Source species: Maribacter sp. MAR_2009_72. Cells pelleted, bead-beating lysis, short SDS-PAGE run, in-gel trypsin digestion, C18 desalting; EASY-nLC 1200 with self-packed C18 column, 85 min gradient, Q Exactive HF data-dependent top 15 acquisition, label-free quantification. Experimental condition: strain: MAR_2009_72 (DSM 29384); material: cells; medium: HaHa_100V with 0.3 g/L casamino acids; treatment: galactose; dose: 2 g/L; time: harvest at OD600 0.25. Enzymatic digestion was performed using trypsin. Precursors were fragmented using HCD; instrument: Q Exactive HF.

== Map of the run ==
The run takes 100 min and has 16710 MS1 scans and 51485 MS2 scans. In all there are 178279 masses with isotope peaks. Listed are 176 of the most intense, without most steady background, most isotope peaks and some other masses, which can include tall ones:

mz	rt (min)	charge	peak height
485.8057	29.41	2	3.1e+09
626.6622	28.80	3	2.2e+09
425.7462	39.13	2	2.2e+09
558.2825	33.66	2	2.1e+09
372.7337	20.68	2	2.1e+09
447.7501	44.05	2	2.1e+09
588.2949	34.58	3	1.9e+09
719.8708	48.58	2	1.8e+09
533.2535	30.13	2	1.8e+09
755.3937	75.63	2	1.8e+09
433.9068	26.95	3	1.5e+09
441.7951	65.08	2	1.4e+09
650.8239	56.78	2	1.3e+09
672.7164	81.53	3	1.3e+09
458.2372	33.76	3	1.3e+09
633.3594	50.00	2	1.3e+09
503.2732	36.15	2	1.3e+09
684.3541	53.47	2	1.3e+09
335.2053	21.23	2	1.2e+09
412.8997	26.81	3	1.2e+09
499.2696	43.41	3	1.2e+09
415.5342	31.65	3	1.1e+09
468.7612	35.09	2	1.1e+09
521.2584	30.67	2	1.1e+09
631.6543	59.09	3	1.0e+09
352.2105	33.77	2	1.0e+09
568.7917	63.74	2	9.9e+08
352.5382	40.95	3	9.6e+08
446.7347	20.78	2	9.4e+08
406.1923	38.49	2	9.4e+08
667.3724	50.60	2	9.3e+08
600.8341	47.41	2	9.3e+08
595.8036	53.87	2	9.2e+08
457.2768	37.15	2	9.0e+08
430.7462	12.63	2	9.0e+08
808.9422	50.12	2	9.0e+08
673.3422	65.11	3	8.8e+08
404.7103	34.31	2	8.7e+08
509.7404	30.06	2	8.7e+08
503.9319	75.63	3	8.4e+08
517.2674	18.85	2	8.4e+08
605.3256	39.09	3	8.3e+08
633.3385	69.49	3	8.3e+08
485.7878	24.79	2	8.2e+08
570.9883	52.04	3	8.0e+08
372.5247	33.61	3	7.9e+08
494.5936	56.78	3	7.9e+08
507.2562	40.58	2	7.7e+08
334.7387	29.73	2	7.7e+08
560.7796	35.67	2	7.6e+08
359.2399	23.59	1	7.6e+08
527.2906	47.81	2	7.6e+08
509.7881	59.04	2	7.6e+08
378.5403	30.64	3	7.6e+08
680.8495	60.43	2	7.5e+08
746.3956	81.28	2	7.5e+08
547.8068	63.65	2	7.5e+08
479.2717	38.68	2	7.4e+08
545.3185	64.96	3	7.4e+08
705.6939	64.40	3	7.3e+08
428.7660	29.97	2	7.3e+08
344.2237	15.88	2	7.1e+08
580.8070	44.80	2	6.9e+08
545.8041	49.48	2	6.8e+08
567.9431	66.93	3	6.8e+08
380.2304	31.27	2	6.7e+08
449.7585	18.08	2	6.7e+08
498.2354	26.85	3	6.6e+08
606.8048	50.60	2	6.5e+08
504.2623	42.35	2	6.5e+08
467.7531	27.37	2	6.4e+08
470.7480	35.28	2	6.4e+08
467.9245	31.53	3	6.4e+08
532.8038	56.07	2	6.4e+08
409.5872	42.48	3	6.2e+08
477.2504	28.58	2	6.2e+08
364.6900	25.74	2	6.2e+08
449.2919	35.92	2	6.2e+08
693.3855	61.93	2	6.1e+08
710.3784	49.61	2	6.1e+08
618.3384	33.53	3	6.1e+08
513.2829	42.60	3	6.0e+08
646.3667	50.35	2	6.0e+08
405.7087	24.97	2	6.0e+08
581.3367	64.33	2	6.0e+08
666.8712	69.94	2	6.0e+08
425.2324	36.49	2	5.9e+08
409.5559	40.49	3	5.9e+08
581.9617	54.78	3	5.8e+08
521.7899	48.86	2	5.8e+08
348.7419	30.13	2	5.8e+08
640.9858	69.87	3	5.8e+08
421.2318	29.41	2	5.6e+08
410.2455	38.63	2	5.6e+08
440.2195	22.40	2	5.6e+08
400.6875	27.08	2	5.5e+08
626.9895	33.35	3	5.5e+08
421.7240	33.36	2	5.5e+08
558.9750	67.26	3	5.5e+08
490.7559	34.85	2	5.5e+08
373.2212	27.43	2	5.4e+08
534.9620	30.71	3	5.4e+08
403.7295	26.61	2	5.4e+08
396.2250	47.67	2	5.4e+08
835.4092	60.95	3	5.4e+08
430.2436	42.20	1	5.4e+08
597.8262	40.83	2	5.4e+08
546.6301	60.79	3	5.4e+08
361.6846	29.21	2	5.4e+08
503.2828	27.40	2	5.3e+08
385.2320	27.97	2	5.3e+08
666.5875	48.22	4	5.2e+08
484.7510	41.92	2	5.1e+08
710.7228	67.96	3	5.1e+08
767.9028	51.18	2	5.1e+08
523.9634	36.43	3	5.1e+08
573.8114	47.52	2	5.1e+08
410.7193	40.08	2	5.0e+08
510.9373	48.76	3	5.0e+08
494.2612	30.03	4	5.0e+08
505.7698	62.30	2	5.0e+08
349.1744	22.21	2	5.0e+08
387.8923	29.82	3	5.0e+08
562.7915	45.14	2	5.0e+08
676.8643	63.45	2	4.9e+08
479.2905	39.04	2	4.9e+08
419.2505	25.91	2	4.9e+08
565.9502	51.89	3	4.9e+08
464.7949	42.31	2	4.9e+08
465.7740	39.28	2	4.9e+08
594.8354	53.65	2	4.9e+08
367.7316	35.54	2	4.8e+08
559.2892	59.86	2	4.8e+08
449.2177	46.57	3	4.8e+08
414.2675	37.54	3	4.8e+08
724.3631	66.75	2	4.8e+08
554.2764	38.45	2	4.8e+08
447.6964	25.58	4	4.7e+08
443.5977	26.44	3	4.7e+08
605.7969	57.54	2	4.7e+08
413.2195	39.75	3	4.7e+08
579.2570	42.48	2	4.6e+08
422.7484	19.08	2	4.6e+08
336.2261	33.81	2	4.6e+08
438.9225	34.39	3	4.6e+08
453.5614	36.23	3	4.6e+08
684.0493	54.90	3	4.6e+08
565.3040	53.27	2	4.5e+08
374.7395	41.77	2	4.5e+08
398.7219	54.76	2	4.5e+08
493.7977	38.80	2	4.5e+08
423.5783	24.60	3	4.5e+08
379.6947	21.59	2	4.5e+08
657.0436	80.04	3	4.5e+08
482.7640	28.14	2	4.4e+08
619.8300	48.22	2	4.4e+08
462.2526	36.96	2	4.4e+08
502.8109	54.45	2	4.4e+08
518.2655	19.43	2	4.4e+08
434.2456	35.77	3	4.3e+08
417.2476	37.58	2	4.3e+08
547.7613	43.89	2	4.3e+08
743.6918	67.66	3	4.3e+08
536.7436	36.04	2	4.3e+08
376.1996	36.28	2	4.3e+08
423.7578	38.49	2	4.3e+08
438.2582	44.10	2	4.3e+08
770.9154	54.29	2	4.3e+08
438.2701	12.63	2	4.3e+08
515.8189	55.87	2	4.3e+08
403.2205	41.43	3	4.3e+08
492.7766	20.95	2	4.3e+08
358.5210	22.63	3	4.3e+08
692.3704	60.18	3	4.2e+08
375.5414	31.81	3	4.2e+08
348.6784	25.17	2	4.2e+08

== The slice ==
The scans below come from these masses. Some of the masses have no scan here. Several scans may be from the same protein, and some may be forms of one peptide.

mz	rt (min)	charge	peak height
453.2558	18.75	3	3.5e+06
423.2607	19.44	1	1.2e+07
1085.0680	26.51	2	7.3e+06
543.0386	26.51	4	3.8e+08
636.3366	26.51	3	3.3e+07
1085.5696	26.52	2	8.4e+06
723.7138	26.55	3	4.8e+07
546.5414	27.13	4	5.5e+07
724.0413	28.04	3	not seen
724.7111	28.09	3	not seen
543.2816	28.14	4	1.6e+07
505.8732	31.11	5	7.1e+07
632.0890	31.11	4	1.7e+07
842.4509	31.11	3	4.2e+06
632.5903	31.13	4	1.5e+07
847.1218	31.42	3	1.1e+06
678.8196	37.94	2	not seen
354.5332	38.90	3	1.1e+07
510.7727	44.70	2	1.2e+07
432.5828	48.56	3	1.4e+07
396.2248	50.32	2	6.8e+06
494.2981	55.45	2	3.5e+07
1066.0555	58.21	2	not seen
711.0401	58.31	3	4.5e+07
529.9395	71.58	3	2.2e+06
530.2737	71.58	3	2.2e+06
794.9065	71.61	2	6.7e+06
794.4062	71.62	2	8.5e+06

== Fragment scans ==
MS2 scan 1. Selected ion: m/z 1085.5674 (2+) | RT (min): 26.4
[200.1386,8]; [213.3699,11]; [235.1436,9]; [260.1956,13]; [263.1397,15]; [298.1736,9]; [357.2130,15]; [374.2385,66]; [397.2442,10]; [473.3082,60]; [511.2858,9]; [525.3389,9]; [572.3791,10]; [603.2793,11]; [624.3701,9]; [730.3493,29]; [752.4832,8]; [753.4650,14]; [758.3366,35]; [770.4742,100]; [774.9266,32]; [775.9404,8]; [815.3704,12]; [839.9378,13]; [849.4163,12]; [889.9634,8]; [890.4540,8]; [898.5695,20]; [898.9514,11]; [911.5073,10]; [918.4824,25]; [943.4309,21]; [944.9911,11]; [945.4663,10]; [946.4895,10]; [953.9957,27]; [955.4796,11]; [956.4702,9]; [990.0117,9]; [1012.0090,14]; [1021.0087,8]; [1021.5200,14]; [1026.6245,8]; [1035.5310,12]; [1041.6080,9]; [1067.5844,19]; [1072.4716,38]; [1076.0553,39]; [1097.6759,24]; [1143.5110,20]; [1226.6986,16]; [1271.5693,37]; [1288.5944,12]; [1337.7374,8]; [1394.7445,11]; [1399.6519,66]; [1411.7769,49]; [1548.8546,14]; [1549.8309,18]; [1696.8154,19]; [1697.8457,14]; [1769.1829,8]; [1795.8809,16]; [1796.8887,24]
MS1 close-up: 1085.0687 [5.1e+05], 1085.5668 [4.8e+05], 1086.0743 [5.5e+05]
Matched peaks: 260.20: y2, 374.24: y3, 473.31: y4, 572.38: y5, 770.47: y7, 898.57: y8, 1026.62: y9, 1097.68: y10, 1226.70: y11, 1411.78: y13, 1548.85: y14, 774.93: y14²⁺, 889.96: y16²⁺, 918.48: y17²⁺, 954.00: y18²⁺, 1035.53: y19²⁺, 263.14: b2, 758.34: b7, 815.37: b8, 943.43: b9, 1072.47: b10, 1143.51: b11, 1271.57: b12, 1399.65: b13, 1696.82: b16, 1795.88: b17, 955.48: b18²⁺, 1012.01: b19²⁺, 357.21: y3-NH3, 753.47: y7-NH3, 1337.74: y12-NH3, 1394.74: y13-NH3, 944.99: y18-H2O²⁺, 603.28: b6-H2O, 235.14: a2, 730.35: a7, 1076.06: precursor-H2O²⁺, 298.17: int PTV, 397.24: int PTVV, 511.29: int PTVVN, 624.37: int PTVVNL, 1796.89: b17 13C
Likeliest peptide: VYAGTEHGQEAQKPTVVNLK via the M+1 peak [confident, 99%]
From: Large ribosomal subunit protein uL13 (rplM, A0A1H4MS37, Maribacter dokdonensis)

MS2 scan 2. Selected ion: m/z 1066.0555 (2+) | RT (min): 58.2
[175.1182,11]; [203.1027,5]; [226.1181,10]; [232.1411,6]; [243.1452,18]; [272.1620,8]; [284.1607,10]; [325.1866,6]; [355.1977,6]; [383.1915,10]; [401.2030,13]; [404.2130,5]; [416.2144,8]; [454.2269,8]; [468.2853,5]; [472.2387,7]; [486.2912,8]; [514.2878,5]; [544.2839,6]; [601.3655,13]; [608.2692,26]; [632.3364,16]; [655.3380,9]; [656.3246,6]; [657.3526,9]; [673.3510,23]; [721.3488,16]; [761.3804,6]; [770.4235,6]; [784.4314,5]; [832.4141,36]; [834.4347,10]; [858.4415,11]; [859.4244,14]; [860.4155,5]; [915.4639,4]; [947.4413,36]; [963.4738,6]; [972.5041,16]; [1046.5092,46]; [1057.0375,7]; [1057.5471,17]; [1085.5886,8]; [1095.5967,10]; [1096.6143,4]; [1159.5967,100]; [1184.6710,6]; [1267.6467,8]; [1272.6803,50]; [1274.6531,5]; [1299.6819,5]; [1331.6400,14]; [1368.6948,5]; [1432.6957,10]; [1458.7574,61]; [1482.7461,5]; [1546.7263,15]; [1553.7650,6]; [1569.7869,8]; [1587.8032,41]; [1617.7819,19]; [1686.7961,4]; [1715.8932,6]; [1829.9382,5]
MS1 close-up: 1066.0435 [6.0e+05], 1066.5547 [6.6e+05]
Matched peaks: 175.12: y1, 232.14: y2, 632.34: y6, 761.38: y7, 832.41: y8, 947.44: y9, 1046.51: y10, 1159.60: y11, 1272.68: y12, 1458.76: y13, 1587.80: y14, 1715.89: y15, 858.44: y15²⁺, 1829.94: y16, 915.46: y16²⁺, 203.10: b2, 416.21: b4, 673.35: b6, 859.42: b7, 972.50: b8, 1085.59: b9, 1184.67: b10, 1299.68: b11, 1569.79: y14-H2O, 284.16: b3-H2O, 655.34: b6-H2O, 656.32: b6-NH3, 1482.75: b13-NH3, 1057.04: precursor-H2O²⁺, 1057.55: precursor-NH3²⁺, 243.15: int NK, 272.16: int TLG
Likeliest peptide: TTVNKEWLLVDAEGETLGR [confident, 99%]
From: Large ribosomal subunit protein uL13 (rplM, A0A1H4MS37, Maribacter dokdonensis)
Probable co-eluting peptide: IETGIANTGDPVEIIGM[Oxidation]GAEK/2 at m/z 1066.04, with 401.20: b4, 404.21: y4, 514.29: b5, 608.27: y6, 834.43: y8, 1432.70: y14, 1617.78: y16

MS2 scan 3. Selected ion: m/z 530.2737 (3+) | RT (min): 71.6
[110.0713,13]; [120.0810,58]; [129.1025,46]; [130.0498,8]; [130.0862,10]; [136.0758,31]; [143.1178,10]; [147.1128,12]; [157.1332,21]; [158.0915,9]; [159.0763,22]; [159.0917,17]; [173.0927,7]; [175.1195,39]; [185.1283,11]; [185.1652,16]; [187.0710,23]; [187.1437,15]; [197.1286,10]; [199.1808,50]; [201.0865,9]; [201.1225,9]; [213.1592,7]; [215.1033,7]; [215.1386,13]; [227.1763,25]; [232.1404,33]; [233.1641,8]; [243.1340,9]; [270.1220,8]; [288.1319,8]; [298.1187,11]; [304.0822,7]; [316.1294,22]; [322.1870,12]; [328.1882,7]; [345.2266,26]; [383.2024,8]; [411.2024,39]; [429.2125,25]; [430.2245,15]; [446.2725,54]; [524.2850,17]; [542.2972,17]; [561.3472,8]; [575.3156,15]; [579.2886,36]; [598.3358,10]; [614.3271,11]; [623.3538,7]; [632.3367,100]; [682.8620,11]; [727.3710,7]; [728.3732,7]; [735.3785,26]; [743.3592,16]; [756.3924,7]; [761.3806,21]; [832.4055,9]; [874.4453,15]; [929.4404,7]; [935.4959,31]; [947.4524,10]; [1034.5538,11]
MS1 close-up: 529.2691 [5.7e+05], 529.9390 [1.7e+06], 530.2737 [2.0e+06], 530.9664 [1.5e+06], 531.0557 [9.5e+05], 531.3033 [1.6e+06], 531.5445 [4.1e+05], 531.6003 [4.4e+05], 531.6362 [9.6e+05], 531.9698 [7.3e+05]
Matched peaks: 175.12: y1, 232.14: y2, 345.23: y3, 446.27: y4, 575.32: y5, 632.34: y6, 761.38: y7, 947.45: y9, 316.13: b2, 429.21: b3, 542.30: b4, 756.39: b6, 158.09: y1-NH3, 614.33: y6-H2O, 929.44: y9-H2O, 298.12: b2-H2O, 411.20: b3-H2O, 524.29: b4-H2O, 623.35: b5-H2O, 288.13: a2, 159.08: int DA-CO, 173.09: int AE-CO, 185.17: int LV-CO, 187.07: int DA, 187.14: int TL-CO, 197.13: int TL-H2O, 199.18: int LL-CO, 201.09: int AE, 213.16: int LV, 215.10: int VD, 215.14: int TL, 227.18: int LL, 328.19: int LVD, 159.09: immonium W
Likeliest peptide: EWLLVDAEGETLGR via the M+1 peak [confident, 99%]
From: Large ribosomal subunit protein uL13 (rplM, A0A1H4MS37, Maribacter dokdonensis)

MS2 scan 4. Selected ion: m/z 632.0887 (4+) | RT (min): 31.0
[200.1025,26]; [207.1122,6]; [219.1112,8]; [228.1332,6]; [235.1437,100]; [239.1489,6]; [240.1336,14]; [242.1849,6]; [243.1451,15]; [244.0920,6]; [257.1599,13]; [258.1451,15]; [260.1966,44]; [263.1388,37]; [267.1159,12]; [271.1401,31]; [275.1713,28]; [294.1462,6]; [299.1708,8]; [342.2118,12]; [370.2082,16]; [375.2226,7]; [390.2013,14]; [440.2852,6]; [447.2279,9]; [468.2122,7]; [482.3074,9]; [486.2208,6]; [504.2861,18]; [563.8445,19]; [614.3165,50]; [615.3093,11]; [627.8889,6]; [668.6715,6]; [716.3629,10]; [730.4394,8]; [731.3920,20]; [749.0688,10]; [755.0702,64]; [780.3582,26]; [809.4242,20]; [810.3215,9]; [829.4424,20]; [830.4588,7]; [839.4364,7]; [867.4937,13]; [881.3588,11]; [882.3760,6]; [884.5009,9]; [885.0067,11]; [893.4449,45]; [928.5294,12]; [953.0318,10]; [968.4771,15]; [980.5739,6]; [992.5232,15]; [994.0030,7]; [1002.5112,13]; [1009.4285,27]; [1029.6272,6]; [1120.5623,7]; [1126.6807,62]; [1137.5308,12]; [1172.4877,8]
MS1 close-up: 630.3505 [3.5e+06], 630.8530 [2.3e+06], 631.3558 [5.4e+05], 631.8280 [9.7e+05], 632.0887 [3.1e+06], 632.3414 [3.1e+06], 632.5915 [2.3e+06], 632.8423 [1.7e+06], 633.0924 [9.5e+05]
Matched peaks: 260.20: y2, 375.22: y3, 730.44: y6, 1029.63: y9, 1126.68: y10, 563.84: y10²⁺, 627.89: y11²⁺, 884.50: y16²⁺, 953.03: y17²⁺, 731.39: y20³⁺, 755.07: y21³⁺, 809.42: y22³⁺, 263.14: b2, 242.18: y2-H2O, 235.14: a2, 885.01: y16²⁺ 13C
Likeliest peptide: VYAGTEHGQEAQKPTVVNLKDIK [confident, 99%]
From: Large ribosomal subunit protein uL13 (rplM, A0A1H4MS37, Maribacter dokdonensis)

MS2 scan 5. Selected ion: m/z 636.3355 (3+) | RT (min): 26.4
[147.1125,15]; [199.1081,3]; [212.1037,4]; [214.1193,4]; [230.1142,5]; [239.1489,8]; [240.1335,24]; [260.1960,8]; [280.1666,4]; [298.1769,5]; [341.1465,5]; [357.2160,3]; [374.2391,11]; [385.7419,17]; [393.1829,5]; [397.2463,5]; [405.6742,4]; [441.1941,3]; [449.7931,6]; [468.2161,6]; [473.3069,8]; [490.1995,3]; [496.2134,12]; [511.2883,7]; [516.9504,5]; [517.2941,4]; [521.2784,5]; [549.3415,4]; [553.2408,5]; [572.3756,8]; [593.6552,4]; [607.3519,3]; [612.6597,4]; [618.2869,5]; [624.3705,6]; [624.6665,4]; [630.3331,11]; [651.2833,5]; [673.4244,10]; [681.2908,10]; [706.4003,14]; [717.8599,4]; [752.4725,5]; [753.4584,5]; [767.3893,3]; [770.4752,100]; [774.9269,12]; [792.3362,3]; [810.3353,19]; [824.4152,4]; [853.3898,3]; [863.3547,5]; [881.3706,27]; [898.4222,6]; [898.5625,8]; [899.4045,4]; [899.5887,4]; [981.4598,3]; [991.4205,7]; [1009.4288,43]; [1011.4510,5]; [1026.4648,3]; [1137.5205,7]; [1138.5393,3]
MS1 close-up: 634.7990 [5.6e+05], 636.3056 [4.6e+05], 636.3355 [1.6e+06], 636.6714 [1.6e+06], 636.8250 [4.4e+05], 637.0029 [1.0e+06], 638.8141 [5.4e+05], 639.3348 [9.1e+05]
Matched peaks: 147.11: y1, 260.20: y2, 374.24: y3, 473.31: y4, 572.38: y5, 673.42: y6, 770.48: y7, 385.74: y7²⁺, 898.56: y8, 449.79: y8²⁺, 549.34: y10²⁺, 706.40: y13²⁺, 774.93: y14²⁺, 612.66: y17³⁺, 230.11: b3, 496.21: b5, 553.24: b6, 681.29: b7, 341.15: b7²⁺, 810.34: b8, 405.67: b8²⁺, 881.37: b9, 441.19: b9²⁺, 1009.43: b10, 1137.52: b11, 717.86: b14²⁺, 767.39: b15²⁺, 824.42: b16²⁺, 357.22: y3-NH3, 752.47: y7-H2O, 753.46: y7-NH3, 212.10: b3-H2O, 792.34: b8-H2O, 863.35: b9-H2O, 991.42: b10-H2O, 468.22: a5, 630.33: precursor-H2O³⁺, 199.11: int PT, 214.12: int VN, 280.17: int PTV-H2O, 298.18: int PTV, 397.25: int PTVV, 511.29: int PTVVN, 624.37: int PTVVNL
Likeliest peptide: AGTEHGQEAQKPTVVNLK [confident, 99%]
From: Large ribosomal subunit protein uL13 (rplM, A0A1H4MS37, Maribacter dokdonensis)

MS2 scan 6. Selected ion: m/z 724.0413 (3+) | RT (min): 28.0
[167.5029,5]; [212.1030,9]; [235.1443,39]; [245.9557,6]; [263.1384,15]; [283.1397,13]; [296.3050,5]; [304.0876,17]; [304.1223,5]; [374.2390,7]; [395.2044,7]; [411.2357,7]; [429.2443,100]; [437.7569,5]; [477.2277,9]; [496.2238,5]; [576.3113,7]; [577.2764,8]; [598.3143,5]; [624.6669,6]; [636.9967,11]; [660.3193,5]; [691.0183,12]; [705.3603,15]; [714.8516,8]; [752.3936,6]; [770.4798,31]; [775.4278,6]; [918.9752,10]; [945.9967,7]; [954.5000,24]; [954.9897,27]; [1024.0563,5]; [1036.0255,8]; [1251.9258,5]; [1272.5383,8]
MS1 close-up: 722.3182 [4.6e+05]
Matched peaks: 374.24: y3, 770.48: y7, 775.43: y14²⁺, 918.98: y17²⁺, 954.50: y18²⁺, 1036.03: y19²⁺, 691.02: y19³⁺, 263.14: b2, 1272.54: b12, 946.00: y18-NH3²⁺, 235.14: a2
Likeliest peptide: VYAGTEHGQEAQ[Deamidated]KPTVVNLK [tentative, 45%] or VYAGTEHGQ[Deamidated]EAQKPTVVNLK [tentative, 40%]
From: Large ribosomal subunit protein uL13 (rplM, A0A1H4MS37, Maribacter dokdonensis)

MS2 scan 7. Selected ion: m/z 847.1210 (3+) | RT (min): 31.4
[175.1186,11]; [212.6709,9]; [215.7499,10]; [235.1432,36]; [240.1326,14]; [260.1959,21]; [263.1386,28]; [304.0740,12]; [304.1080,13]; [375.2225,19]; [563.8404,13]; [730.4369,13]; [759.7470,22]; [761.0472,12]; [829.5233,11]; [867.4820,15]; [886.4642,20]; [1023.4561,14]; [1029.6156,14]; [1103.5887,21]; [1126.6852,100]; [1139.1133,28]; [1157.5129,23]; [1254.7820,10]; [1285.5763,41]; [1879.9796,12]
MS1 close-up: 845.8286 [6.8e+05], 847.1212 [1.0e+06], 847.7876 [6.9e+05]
Matched peaks: 260.20: y2, 375.22: y3, 730.44: y6, 829.52: y7, 1029.62: y9, 1126.69: y10, 563.84: y10²⁺, 1254.78: y11, 1103.59: y20²⁺, 1139.11: y21²⁺, 759.75: y21³⁺, 263.14: b2, 1157.51: b11, 1285.58: b12, 235.14: a2
Likeliest peptide: VYAGTE[Methyl]HGQEAQKPTVVNLKDIK [doubtful, 20%] or VYAGTEHGQE[Methyl]AQKPTVVNLKDIK [doubtful, 20%]
From: Large ribosomal subunit protein uL13 (rplM, A0A1H4MS37, Maribacter dokdonensis), if the peptide is right

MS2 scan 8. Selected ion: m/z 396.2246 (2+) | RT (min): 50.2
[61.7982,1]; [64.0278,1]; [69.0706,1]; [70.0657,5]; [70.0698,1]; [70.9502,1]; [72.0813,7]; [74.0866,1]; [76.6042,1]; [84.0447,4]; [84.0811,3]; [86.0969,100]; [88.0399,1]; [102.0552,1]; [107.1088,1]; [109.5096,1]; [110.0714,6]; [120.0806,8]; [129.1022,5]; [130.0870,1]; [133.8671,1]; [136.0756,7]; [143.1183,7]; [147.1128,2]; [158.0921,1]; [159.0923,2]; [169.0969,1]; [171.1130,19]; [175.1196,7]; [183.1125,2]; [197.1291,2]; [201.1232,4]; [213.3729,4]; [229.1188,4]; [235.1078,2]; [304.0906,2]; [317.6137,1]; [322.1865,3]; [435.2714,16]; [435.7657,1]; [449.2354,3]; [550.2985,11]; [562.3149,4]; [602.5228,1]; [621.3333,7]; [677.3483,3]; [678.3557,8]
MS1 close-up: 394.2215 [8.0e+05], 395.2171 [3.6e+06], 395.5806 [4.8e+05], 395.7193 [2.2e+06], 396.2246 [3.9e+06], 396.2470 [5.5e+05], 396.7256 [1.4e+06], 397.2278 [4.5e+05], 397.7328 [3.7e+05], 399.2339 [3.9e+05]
Matched peaks: 175.12: y1, 322.19: y2, 435.27: y3, 550.30: y4, 621.33: y5, 678.36: y6, 171.11: b2, 158.09: y1-NH3, 143.12: a2, 201.12: int DL-CO, 229.12: int DL, 86.10: immonium L/I, 88.04: immonium D, 120.08: immonium F
Likeliest peptide: LGADLFR [confident, 99%]
From: a variant or close relative of Large ribosomal subunit protein uL13 (rplM, A0A1H4MS37, Maribacter dokdonensis)

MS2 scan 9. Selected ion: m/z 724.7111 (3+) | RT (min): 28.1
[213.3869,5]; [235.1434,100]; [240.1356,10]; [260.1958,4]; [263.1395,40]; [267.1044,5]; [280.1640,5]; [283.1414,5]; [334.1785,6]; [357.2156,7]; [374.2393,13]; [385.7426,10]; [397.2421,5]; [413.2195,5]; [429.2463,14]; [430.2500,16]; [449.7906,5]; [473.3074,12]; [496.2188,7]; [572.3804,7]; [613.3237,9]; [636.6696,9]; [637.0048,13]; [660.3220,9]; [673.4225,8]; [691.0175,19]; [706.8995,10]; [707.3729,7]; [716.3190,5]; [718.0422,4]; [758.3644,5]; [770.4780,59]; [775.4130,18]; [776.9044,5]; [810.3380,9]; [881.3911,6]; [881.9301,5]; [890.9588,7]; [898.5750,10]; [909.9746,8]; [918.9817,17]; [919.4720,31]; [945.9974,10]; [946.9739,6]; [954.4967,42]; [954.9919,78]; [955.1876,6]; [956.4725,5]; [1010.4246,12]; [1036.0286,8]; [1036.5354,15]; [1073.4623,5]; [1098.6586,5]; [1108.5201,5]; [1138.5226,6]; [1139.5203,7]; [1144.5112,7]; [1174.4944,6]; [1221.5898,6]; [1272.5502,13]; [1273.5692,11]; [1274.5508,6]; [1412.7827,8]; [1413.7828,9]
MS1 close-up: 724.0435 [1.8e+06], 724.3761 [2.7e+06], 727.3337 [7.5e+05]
Matched peaks: 260.20: y2, 374.24: y3, 473.31: y4, 572.38: y5, 673.42: y6, 770.48: y7, 385.74: y7²⁺, 898.58: y8, 449.79: y8²⁺, 1098.66: y10, 1412.78: y13, 706.90: y13²⁺, 775.41: y14²⁺, 918.98: y17²⁺, 954.50: y18²⁺, 636.67: y18³⁺, 1036.03: y19²⁺, 691.02: y19³⁺, 263.14: b2, 334.18: b3, 1272.55: b12, 357.22: y3-NH3, 909.97: y17-H2O²⁺, 946.00: y18-NH3²⁺, 946.97: b18-H2O²⁺, 235.14: a2, 718.04: precursor-H2O³⁺, 397.24: int PTVV, 637.00: y18³⁺ 13C, 954.99: y18²⁺ 13C, 1036.54: y19²⁺ 13C, 1413.78: y13 13C
Likeliest peptide: VYAGTEHGQEAQ[Deamidated]KPTVVNLK via the M+2 peak [tentative, 45%] or VYAGTEHGQ[Deamidated]EAQKPTVVNLK via the M+2 peak [tentative, 45%]
From: Large ribosomal subunit protein uL13 (rplM, A0A1H4MS37, Maribacter dokdonensis)

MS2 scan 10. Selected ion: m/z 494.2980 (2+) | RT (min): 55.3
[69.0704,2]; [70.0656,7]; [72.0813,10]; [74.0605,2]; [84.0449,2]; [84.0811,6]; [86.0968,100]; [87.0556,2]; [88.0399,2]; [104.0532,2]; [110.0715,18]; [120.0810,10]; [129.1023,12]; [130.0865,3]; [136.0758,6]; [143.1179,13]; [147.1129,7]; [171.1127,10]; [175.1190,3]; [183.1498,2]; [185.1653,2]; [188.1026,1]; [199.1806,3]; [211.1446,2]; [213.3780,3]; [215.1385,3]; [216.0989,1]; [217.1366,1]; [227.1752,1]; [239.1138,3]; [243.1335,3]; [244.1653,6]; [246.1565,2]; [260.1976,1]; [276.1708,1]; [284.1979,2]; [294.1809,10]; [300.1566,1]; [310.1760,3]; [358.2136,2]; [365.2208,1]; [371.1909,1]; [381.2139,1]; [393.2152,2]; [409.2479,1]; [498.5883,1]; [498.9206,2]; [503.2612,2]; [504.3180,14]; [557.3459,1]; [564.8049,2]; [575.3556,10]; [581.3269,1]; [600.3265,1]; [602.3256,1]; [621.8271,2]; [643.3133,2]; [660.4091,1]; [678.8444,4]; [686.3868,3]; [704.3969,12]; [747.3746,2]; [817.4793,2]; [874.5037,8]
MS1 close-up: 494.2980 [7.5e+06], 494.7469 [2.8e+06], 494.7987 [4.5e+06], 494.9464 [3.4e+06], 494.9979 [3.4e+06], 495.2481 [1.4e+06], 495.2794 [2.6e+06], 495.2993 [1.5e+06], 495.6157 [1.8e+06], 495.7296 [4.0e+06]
Matched peaks: 147.11: y1, 294.18: y2, 504.32: y4, 575.36: y5, 704.40: y6, 817.48: y7, 409.25: y7²⁺, 874.50: y8, 171.11: b2, 284.20: b3, 581.33: b6, 129.10: y1-H2O, 130.09: y1-NH3, 276.17: y2-H2O, 686.39: y6-H2O, 143.12: a2, 183.15: int PI-CO, 211.14: int PI, 215.14: int IE-CO, 243.13: int IE, 300.16: int GIE, 358.21: int PIF, 371.19: int GIEA, 70.07: immonium P, 84.04: immonium E-H2O, 84.08: immonium K-NH3, 86.10: immonium L/I, 120.08: immonium F
Likeliest peptide: LGIEAPIFK [confident, 99%]

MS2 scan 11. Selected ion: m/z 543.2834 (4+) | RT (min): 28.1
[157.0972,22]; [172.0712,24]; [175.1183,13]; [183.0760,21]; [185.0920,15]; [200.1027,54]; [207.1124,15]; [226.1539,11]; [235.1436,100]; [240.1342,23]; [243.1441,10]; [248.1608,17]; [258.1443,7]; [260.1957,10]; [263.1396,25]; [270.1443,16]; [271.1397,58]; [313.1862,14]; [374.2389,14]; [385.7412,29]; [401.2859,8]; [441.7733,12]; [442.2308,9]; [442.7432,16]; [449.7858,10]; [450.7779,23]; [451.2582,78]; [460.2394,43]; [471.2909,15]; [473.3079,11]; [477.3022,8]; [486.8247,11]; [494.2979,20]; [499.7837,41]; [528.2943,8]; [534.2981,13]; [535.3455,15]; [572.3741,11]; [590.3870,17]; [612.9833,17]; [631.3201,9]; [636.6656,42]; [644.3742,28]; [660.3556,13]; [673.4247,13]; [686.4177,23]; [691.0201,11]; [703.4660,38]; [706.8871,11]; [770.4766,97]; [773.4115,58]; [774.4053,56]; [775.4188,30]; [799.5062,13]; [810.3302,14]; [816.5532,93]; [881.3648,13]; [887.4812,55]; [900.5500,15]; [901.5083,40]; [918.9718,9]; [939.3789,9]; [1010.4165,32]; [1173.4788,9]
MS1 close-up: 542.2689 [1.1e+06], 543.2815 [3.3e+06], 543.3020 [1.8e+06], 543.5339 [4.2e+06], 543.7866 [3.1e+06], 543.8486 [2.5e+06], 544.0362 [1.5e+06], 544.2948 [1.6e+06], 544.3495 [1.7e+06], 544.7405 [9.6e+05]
Matched peaks: 260.20: y2, 374.24: y3, 473.31: y4, 572.37: y5, 673.42: y6, 770.48: y7, 385.74: y7²⁺, 449.79: y8²⁺, 706.89: y13²⁺, 775.42: y14²⁺, 918.97: y17²⁺, 612.98: y17³⁺, 636.67: y18³⁺, 691.02: y19³⁺, 263.14: b2, 235.14: a2, 313.19: int VVN
Likeliest peptide: VYAGTEHGQEAQ[Deamidated]KPTVVNLK [tentative, 50%] or VYAGTEHGQ[Deamidated]EAQKPTVVNLK [tentative, 45%]
From: Large ribosomal subunit protein uL13 (rplM, A0A1H4MS37, Maribacter dokdonensis)

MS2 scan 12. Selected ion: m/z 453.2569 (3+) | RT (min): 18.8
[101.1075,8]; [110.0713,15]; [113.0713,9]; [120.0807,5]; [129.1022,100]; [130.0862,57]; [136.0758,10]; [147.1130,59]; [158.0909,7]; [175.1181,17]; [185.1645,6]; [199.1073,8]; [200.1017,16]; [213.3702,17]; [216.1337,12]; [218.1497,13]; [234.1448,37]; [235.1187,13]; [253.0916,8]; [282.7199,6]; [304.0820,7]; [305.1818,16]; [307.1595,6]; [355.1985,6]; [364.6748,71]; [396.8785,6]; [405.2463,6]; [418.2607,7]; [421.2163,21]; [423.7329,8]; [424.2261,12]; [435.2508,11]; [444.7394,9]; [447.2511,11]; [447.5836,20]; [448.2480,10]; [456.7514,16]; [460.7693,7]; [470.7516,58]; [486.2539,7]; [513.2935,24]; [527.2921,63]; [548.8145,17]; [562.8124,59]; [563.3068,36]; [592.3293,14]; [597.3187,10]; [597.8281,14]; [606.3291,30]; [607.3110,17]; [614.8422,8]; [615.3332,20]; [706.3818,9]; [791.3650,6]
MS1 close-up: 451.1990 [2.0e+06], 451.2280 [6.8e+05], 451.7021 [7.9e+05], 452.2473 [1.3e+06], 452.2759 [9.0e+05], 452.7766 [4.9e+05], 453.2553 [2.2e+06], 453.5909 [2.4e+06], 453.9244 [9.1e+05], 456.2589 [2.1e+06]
Matched peaks: 147.11: y1, 234.14: y2, 305.18: y3, 418.26: y4, 307.16: b5²⁺, 364.67: b6²⁺, 421.22: b7²⁺, 470.75: b8²⁺, 527.29: b9²⁺, 562.81: b10²⁺, 606.33: b11²⁺, 129.10: y1-H2O, 130.09: y1-NH3, 216.13: y2-H2O, 592.33: y11-H2O²⁺, 597.32: b11-H2O²⁺, 447.25: precursor-H2O³⁺, 447.58: precursor-NH3³⁺, 101.11: immonium K
Likeliest peptide: RGNREDIVLASK [confident, 99%]

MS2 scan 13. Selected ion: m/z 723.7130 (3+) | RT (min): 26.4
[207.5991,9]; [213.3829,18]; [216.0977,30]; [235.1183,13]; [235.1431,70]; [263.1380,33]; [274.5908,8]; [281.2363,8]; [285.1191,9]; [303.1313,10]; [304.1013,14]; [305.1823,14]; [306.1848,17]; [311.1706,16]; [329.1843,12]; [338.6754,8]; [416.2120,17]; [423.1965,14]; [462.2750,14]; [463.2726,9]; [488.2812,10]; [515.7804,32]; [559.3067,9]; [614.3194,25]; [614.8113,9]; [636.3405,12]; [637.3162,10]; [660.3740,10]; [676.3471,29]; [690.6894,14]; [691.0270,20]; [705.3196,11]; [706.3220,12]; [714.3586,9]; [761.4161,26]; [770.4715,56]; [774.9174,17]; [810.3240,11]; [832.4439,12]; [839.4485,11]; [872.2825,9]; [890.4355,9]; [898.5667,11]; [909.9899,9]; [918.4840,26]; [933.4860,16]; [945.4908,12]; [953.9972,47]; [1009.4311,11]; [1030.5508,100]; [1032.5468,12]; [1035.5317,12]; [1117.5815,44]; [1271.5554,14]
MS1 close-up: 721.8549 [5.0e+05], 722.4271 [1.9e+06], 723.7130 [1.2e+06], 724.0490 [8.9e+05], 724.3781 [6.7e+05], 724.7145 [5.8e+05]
Against scan 5, the neutral mass is about 262.13 Da heavier. The two peak together, so the shorter may have broken off the longer in the ion source. Recurring here: scan 5's y7, y8 and y14²⁺. Shifted by that mass: that scan's b10 to 1271.56 (b12 here).
Matched peaks: 770.47: y7, 898.57: y8, 774.92: y14²⁺, 839.45: y15²⁺, 918.48: y17²⁺, 954.00: y18²⁺, 1035.53: y19²⁺, 690.69: y19³⁺, 263.14: b2, 1271.56: b12, 945.49: y18-NH3²⁺, 235.14: a2, 691.03: y19³⁺ 13C
Likeliest peptide: VYAGTEHGQEAQKPTVVNLK [fairly confident, 90%]
From: Large ribosomal subunit protein uL13 (rplM, A0A1H4MS37, Maribacter dokdonensis)

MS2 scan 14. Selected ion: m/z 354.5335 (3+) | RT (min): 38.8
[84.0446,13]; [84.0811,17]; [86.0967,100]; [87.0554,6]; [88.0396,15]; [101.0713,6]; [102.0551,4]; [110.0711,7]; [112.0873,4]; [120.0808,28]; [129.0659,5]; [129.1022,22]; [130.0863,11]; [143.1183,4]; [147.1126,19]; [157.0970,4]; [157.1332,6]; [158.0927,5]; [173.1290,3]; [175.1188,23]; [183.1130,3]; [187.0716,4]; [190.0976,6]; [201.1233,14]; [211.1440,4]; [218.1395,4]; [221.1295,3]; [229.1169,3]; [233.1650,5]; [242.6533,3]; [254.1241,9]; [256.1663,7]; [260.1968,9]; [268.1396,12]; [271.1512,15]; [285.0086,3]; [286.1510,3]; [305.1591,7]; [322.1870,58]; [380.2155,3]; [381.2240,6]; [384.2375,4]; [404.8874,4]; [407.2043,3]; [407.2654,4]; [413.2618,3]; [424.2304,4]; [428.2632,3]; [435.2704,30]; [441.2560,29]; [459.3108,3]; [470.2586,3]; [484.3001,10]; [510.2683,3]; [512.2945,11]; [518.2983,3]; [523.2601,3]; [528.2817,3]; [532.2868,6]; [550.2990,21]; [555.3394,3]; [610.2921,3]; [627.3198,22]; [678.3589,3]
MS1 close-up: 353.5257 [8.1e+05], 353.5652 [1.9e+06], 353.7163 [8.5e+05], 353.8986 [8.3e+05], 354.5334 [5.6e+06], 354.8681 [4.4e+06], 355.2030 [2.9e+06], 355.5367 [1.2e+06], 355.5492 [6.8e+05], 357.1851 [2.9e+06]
Compared with scan 8, the neutral mass is about 270.14 Da heavier. Recurring here: scan 8's y1, y2, y3, y4 and y6. Shifted by that mass: that scan's b2 to 441.26 (b4 here).
Matched peaks: 175.12: y1, 322.19: y2, 435.27: y3, 218.14: y3²⁺, 550.30: y4, 678.36: y6, 271.15: b2, 384.24: b3, 441.26: b4, 221.13: b4²⁺, 512.29: b5, 627.32: b6, 158.09: y1-NH3, 305.16: y2-NH3, 532.29: y4-H2O, 254.12: b2-NH3, 424.23: b4-NH3, 610.29: b6-NH3, 87.06: a1, 413.26: a4, 484.30: a5, 101.07: int GA-CO, 129.07: int GA, 187.07: int AD, 201.12: int DL-CO, 229.12: int DL, 86.10: immonium L/I, 88.04: immonium D, 112.09: immonium R-NH3, 120.08: immonium F
Likeliest peptide: NRLGADLFR [confident, 99%]
From: a variant or close relative of Large ribosomal subunit protein uL13 (rplM, A0A1H4MS37, Maribacter dokdonensis)

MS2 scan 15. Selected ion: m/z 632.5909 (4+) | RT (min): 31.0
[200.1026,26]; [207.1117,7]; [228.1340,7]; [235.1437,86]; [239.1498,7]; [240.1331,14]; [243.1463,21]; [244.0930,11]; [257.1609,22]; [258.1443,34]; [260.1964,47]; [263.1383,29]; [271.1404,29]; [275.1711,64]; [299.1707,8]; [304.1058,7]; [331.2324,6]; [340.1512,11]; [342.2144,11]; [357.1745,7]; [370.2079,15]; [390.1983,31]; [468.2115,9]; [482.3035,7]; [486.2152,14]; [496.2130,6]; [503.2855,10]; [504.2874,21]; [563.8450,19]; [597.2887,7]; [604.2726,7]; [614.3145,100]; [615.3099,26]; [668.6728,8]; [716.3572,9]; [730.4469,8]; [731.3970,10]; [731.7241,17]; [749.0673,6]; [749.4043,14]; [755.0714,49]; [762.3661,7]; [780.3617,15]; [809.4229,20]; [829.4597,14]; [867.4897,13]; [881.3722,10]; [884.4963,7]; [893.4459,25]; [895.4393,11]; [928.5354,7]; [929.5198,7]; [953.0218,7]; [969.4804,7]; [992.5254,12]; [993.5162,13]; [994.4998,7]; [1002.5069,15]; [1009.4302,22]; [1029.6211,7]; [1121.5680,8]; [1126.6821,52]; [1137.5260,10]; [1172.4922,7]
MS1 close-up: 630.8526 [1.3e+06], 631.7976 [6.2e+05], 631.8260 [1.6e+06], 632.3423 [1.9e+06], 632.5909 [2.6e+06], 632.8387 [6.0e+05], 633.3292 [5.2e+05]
Matched peaks: 260.20: y2, 730.45: y6, 1029.62: y9, 1126.68: y10, 563.85: y10²⁺, 884.50: y16²⁺, 953.02: y17²⁺, 731.40: y20³⁺, 755.07: y21³⁺, 809.42: y22³⁺, 263.14: b2, 235.14: a2
Likeliest peptide: VYAGTEHGQEAQKPTVVNLKDIK via the M+2 peak [fairly confident, 90%]
From: Large ribosomal subunit protein uL13 (rplM, A0A1H4MS37, Maribacter dokdonensis)

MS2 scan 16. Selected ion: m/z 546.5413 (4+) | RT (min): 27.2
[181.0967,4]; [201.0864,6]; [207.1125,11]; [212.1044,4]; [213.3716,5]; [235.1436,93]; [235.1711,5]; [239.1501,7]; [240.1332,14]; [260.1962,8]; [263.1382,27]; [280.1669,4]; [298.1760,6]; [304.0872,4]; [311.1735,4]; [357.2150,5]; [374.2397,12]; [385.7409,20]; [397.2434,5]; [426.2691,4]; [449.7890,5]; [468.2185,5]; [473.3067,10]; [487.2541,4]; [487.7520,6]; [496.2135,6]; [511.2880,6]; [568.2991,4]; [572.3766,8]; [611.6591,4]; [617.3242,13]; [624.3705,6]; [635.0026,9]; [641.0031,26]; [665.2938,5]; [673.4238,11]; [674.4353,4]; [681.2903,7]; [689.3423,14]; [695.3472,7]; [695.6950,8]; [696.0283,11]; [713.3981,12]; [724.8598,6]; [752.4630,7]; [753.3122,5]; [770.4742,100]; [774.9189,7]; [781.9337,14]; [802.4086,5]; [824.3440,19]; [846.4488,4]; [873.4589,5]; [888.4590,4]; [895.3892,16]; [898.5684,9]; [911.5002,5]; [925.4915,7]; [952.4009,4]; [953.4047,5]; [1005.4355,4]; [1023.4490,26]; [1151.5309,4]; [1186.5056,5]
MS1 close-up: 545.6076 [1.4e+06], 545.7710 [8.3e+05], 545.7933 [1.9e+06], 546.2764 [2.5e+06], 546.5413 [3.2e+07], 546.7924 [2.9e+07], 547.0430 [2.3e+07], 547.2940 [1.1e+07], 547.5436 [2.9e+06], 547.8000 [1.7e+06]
Compared with scan 13, this peptide measures about 14.02 Da heavier. The peaks in common include that scan's b2, y7 and y8. Shifted by that mass, divided by the ion's charge: that scan's y14²⁺ to 781.93, y15²⁺ to 846.45, y17²⁺ to 925.49.
Matched peaks: 260.20: y2, 374.24: y3, 473.31: y4, 572.38: y5, 673.42: y6, 770.47: y7, 385.74: y7²⁺, 898.57: y8, 449.79: y8²⁺, 713.40: y13²⁺, 781.93: y14²⁺, 846.45: y15²⁺, 925.49: y17²⁺, 617.32: y17³⁺, 641.00: y18³⁺, 263.14: b2, 357.22: y3-NH3, 752.46: y7-H2O, 888.46: y16-NH3²⁺, 235.14: a2, 280.17: int PTV-H2O, 298.18: int PTV, 397.24: int PTVV, 426.27: int KPTV, 511.29: int PTVVN, 624.37: int PTVVNL
Likeliest peptide: VYAGTEHGQE[Methyl]AQKPTVVNLK [leaning, 80%]
From: Large ribosomal subunit protein uL13 (rplM, A0A1H4MS37, Maribacter dokdonensis), if the peptide is right

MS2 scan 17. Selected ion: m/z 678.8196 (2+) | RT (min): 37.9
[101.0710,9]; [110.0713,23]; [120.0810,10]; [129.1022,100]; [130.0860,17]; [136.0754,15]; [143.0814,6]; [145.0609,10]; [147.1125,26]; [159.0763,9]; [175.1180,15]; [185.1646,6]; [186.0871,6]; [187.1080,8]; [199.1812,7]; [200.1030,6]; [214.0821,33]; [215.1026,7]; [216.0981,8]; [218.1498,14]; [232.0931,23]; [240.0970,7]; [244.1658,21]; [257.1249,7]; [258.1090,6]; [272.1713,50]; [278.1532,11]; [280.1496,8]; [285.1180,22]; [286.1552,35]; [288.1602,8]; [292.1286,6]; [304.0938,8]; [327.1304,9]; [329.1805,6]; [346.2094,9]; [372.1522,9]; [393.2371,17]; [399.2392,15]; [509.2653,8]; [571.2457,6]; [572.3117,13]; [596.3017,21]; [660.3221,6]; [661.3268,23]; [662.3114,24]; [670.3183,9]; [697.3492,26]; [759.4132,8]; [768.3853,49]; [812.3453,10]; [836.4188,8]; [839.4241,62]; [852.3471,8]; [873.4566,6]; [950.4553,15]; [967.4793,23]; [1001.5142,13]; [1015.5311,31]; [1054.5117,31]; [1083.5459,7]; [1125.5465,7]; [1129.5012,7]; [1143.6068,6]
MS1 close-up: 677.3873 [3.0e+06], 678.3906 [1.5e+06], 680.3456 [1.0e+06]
Matched peaks: 147.11: y1, 218.15: y2, 346.21: y3, 509.27: y4, 596.30: y5, 697.35: y6, 768.39: y7, 839.42: y8, 967.48: y9, 1054.51: y10, 1125.55: y11, 145.06: b2, 232.09: b3, 129.10: y1-H2O, 130.09: y1-NH3, 329.18: y3-NH3, 950.46: y9-NH3, 214.08: b3-H2O, 285.12: b4-H2O, 372.15: b5-H2O, 571.25: b7-H2O, 143.08: int AA, 159.08: int SA, 200.10: int QA, 216.10: int SQ, 292.13: int YQ, 101.07: immonium Q, 136.08: immonium Y
Likeliest peptide: SGSASQAATSYQAK [confident, 99%]

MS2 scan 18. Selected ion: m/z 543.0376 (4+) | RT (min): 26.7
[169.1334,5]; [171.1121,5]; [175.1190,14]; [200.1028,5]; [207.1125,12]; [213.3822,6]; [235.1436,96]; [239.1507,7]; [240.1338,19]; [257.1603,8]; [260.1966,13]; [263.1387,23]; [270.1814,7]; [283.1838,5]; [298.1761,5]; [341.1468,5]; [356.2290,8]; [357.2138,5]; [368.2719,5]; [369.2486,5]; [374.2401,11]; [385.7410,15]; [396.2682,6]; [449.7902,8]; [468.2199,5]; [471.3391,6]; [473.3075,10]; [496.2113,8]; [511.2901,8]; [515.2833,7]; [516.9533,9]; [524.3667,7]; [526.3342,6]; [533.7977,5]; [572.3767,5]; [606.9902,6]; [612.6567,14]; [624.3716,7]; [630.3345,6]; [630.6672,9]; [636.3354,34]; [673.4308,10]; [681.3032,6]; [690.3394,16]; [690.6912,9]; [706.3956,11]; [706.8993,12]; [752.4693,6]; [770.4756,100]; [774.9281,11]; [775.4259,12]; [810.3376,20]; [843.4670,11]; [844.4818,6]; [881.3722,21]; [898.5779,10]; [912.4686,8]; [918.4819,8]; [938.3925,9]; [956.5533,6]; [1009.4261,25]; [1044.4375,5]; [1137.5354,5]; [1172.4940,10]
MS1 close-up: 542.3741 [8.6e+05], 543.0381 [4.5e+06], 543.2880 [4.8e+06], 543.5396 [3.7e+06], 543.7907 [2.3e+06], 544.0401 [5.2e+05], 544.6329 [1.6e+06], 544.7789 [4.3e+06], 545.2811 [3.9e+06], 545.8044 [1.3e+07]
The same neutral mass as scan 13, at another charge and at about the same time. The peaks in common include that scan's b2, y7, y8, y14²⁺, y17²⁺ and y19³⁺.
Matched peaks: 260.20: y2, 374.24: y3, 473.31: y4, 572.38: y5, 673.43: y6, 770.48: y7, 385.74: y7²⁺, 898.58: y8, 449.79: y8²⁺, 706.40: y13²⁺, 774.93: y14²⁺, 516.95: y14³⁺, 918.48: y17²⁺, 612.66: y17³⁺, 636.34: y18³⁺, 690.69: y19³⁺, 263.14: b2, 356.23: y3-H2O, 357.21: y3-NH3, 752.47: y7-H2O, 235.14: a2, 200.10: int AQ, 257.16: int QK, 298.18: int PTV, 511.29: int PTVVN, 624.37: int PTVVNL, 706.90: y13²⁺ 13C, 775.43: y14²⁺ 13C
Likeliest peptide: VYAGTEHGQEAQKPTVVNLK [confident, 99%]
From: Large ribosomal subunit protein uL13 (rplM, A0A1H4MS37, Maribacter dokdonensis)

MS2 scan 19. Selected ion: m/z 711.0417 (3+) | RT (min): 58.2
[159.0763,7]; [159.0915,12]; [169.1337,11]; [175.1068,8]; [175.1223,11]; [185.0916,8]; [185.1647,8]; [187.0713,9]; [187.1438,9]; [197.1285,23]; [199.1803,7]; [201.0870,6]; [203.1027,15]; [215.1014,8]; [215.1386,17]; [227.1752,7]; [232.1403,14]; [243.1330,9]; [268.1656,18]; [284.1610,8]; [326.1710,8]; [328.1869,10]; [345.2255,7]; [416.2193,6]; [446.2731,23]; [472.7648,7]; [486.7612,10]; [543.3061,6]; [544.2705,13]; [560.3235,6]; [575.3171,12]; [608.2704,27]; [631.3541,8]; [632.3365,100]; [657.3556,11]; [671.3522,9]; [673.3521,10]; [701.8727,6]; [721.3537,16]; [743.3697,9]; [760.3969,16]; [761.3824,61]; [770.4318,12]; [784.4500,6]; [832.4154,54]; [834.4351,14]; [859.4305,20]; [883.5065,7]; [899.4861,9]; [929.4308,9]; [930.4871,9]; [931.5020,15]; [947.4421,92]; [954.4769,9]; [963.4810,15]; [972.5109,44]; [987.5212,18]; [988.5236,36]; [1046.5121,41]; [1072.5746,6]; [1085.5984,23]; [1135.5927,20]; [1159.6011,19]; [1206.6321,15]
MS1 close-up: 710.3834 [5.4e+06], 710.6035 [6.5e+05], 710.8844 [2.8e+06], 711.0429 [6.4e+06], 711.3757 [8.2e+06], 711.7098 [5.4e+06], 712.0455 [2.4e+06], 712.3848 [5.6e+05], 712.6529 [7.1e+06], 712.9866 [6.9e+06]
Same neutral mass as scan 2, in a different charge state and at about the same time. Shared peaks include scan 2's b9, y2, y6, y7, y8, y9, y10 and y11.
Matched peaks: 232.14: y2, 345.23: y3, 446.27: y4, 575.32: y5, 632.34: y6, 761.38: y7, 832.42: y8, 947.44: y9, 1046.51: y10, 1159.60: y11, 203.10: b2, 673.35: b6, 859.43: b7, 972.51: b8, 486.76: b8²⁺, 1085.60: b9, 543.31: b9²⁺, 743.37: y7-H2O, 929.43: y9-H2O, 185.09: b2-H2O, 284.16: b3-H2O, 175.11: a2, 159.08: int DA-CO, 187.07: int DA, 187.14: int TL-CO, 197.13: int TL-H2O, 199.18: int LL-CO, 201.09: int AE, 215.10: int VD, 215.14: int TL, 227.18: int LL, 328.19: int LVD, 159.09: immonium W
Likeliest peptide: TTVNKEWLLVDAEGETLGR [confident, 99%]
From: Large ribosomal subunit protein uL13 (rplM, A0A1H4MS37, Maribacter dokdonensis)
Probable co-eluting peptide: IETGIANTGDPVEIIGM[Oxidation]GAEK/3 at m/z 711.02, with 243.13: b2, 608.27: y6, 721.35: y7, 834.44: y8, 963.48: y9

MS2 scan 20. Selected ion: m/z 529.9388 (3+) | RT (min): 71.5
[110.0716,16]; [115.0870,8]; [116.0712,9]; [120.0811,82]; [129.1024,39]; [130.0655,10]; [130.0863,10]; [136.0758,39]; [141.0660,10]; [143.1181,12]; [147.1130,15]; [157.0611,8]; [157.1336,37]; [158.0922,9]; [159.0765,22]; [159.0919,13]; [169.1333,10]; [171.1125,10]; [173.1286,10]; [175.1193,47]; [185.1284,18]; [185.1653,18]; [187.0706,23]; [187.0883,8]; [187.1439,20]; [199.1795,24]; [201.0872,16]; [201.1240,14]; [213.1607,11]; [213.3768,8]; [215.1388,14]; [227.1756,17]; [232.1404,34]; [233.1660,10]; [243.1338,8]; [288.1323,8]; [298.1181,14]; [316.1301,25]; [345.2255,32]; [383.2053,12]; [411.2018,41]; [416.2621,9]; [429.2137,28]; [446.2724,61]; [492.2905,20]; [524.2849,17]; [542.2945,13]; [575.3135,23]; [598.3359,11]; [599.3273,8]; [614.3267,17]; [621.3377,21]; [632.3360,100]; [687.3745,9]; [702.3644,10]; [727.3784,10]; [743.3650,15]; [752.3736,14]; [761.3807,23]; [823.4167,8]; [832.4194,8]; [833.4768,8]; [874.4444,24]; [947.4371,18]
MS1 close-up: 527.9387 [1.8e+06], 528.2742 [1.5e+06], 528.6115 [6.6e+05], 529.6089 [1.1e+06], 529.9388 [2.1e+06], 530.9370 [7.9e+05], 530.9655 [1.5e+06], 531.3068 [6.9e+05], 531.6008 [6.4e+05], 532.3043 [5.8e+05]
Against scan 2, the neutral mass is about 543.30 Da lighter. Recurring here: that scan's y1, y2, y6, y7, y8 and y9. Moved by the same mass: that scan's b7 to 316.13 (b2 here), b8 to 429.21 (b3 here), b9 to 542.29 (b4 here).
Matched peaks: 175.12: y1, 232.14: y2, 345.23: y3, 446.27: y4, 575.31: y5, 632.34: y6, 761.38: y7, 832.42: y8, 947.44: y9, 316.13: b2, 429.21: b3, 542.29: b4, 158.09: y1-NH3, 614.33: y6-H2O, 743.37: y7-H2O, 298.12: b2-H2O, 411.20: b3-H2O, 524.28: b4-H2O, 288.13: a2, 143.12: int LG-CO, 159.08: int DA-CO, 171.11: int LG, 185.17: int LV-CO, 187.07: int DA, 187.14: int TL-CO, 199.18: int LL-CO, 201.09: int AE, 213.16: int LV, 215.14: int TL, 227.18: int LL, 159.09: immonium W
Likeliest peptide: EWLLVDAEGETLGR [confident, 99%]
From: Large ribosomal subunit protein uL13 (rplM, A0A1H4MS37, Maribacter dokdonensis)

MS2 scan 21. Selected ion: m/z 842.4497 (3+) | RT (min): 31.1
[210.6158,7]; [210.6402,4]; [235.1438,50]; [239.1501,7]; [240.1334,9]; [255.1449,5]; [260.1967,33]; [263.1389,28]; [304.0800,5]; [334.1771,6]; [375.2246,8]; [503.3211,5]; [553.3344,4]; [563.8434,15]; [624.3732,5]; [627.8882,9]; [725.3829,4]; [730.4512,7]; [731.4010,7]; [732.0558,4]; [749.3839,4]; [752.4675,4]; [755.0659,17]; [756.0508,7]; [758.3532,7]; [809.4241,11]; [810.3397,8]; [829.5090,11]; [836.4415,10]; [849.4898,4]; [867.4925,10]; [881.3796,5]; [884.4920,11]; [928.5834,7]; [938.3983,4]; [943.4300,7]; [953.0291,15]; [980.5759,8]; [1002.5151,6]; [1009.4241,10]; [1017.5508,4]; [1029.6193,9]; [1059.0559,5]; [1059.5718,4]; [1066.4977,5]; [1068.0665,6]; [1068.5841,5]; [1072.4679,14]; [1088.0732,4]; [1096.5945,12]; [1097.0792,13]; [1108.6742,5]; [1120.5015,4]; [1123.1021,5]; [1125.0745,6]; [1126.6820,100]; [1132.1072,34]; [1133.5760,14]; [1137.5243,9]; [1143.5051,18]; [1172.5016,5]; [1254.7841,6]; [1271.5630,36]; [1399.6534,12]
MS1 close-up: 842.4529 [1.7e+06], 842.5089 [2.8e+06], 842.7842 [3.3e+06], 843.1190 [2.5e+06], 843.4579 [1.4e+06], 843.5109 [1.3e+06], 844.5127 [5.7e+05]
The same neutral mass as scan 4, at another charge and at about the same time. Recurring here: scan 4's y6, y9, y10, y10²⁺, y11²⁺, y16²⁺, y17²⁺ and y22³⁺.
Matched peaks: 260.20: y2, 375.22: y3, 503.32: y4, 730.45: y6, 829.51: y7, 928.58: y8, 1029.62: y9, 1126.68: y10, 563.84: y10²⁺, 1254.78: y11, 627.89: y11²⁺, 884.49: y16²⁺, 953.03: y17²⁺, 1017.55: y18²⁺, 1068.07: y19²⁺, 1096.59: y20²⁺, 1132.11: y21²⁺, 809.42: y22³⁺, 263.14: b2, 334.18: b3, 758.35: b7, 943.43: b9, 1072.47: b10, 1143.51: b11, 1271.56: b12, 1399.65: b13, 1133.58: b21²⁺, 1108.67: y10-H2O, 1059.06: y19-H2O²⁺, 1059.57: y19-NH3²⁺, 1088.07: y20-NH3²⁺, 1123.10: y21-H2O²⁺, 1125.07: b21-NH3²⁺, 235.14: a2, 836.44: precursor-H2O³⁺, 624.37: int PTVVNL
Likeliest peptide: VYAGTEHGQEAQKPTVVNLKDIK [confident, 99%]
From: Large ribosomal subunit protein uL13 (rplM, A0A1H4MS37, Maribacter dokdonensis)

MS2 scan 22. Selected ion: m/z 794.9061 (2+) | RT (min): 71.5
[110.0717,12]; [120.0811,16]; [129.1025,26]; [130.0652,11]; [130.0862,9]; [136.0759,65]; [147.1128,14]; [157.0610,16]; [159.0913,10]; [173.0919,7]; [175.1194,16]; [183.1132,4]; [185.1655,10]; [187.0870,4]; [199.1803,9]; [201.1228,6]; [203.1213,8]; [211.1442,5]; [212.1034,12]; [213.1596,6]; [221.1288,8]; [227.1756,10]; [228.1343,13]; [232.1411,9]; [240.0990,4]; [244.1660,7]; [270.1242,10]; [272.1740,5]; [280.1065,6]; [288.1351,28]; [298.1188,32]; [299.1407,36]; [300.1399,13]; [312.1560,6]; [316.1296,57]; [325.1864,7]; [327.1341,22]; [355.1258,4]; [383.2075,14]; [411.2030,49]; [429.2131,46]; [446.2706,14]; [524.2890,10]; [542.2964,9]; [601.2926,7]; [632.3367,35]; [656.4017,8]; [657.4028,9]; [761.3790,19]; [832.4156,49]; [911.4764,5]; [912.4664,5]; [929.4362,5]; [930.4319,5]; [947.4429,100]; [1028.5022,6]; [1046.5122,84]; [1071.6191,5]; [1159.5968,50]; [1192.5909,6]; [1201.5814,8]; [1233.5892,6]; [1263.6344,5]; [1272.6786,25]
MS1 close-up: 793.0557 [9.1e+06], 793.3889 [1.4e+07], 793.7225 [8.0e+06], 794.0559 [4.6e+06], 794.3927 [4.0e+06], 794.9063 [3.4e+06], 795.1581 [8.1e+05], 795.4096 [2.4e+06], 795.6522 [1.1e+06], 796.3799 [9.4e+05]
Matched peaks: 175.12: y1, 232.14: y2, 446.27: y4, 632.34: y6, 761.38: y7, 832.42: y8, 947.44: y9, 1046.51: y10, 1159.60: y11, 1272.68: y12, 316.13: b2, 429.21: b3, 542.30: b4, 929.44: y9-H2O, 1028.50: y10-H2O, 298.12: b2-H2O, 411.20: b3-H2O, 524.29: b4-H2O, 288.14: a2, 185.17: int LV-CO, 199.18: int LL-CO, 213.16: int LV, 227.18: int LL, 159.09: immonium W, 930.43: y9-H2O 13C
Likeliest peptide: EWLLVDAEGETLGR via the M+1 peak [confident, 99%]
From: Large ribosomal subunit protein uL13 (rplM, A0A1H4MS37, Maribacter dokdonensis)

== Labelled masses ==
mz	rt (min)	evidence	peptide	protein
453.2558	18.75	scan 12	RGNREDIVLASK	-
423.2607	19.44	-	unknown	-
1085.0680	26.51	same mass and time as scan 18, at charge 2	VYAGTEHGQEAQKPTVVNLK	rplM
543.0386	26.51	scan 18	VYAGTEHGQEAQKPTVVNLK	rplM
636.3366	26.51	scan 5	AGTEHGQEAQKPTVVNLK	rplM
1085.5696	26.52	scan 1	VYAGTEHGQEAQKPTVVNLK via the M+1 peak	rplM
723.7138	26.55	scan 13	VYAGTEHGQEAQKPTVVNLK	rplM
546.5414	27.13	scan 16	VYAGTEHGQE[Methyl]AQKPTVVNLK (uncertain)	rplM, if the peptide is right
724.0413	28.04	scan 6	VYAGTEHGQEAQ[Deamidated]KPTVVNLK (site uncertain)	rplM
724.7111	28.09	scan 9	VYAGTEHGQEAQ[Deamidated]KPTVVNLK via the M+2 peak (uncertain)	rplM
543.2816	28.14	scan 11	VYAGTEHGQEAQ[Deamidated]KPTVVNLK (site uncertain)	rplM
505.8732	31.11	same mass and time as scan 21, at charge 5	VYAGTEHGQEAQKPTVVNLKDIK	rplM
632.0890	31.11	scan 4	VYAGTEHGQEAQKPTVVNLKDIK	rplM
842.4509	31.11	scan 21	VYAGTEHGQEAQKPTVVNLKDIK	rplM
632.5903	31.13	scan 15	VYAGTEHGQEAQKPTVVNLKDIK via the M+2 peak	rplM
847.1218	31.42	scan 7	VYAGTE[Methyl]HGQEAQKPTVVNLKDIK (only a guess)	rplM, if the peptide is right
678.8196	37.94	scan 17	SGSASQAATSYQAK	-
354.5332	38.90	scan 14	NRLGADLFR	a variant or close relative of rplM
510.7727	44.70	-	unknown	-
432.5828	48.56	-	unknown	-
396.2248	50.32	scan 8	LGADLFR	a variant or close relative of rplM
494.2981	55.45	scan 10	LGIEAPIFK	-
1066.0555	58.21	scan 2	TTVNKEWLLVDAEGETLGR	rplM
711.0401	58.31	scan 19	TTVNKEWLLVDAEGETLGR	rplM
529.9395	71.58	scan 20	EWLLVDAEGETLGR	rplM
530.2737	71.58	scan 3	EWLLVDAEGETLGR via the M+1 peak	rplM
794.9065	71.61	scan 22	EWLLVDAEGETLGR via the M+1 peak	rplM
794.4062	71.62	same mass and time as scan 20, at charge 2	EWLLVDAEGETLGR	rplM

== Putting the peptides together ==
- Scans 1, 2, 3, 4, 5, 6, 8, 9, 11, 13, 14, 15, 18, 19, 20, 21 and 22: 7 peptides of Large ribosomal subunit protein uL13 (rplM, A0A1H4MS37, Maribacter dokdonensis) or of its close relatives. Scans 7 and 16 may belong here too.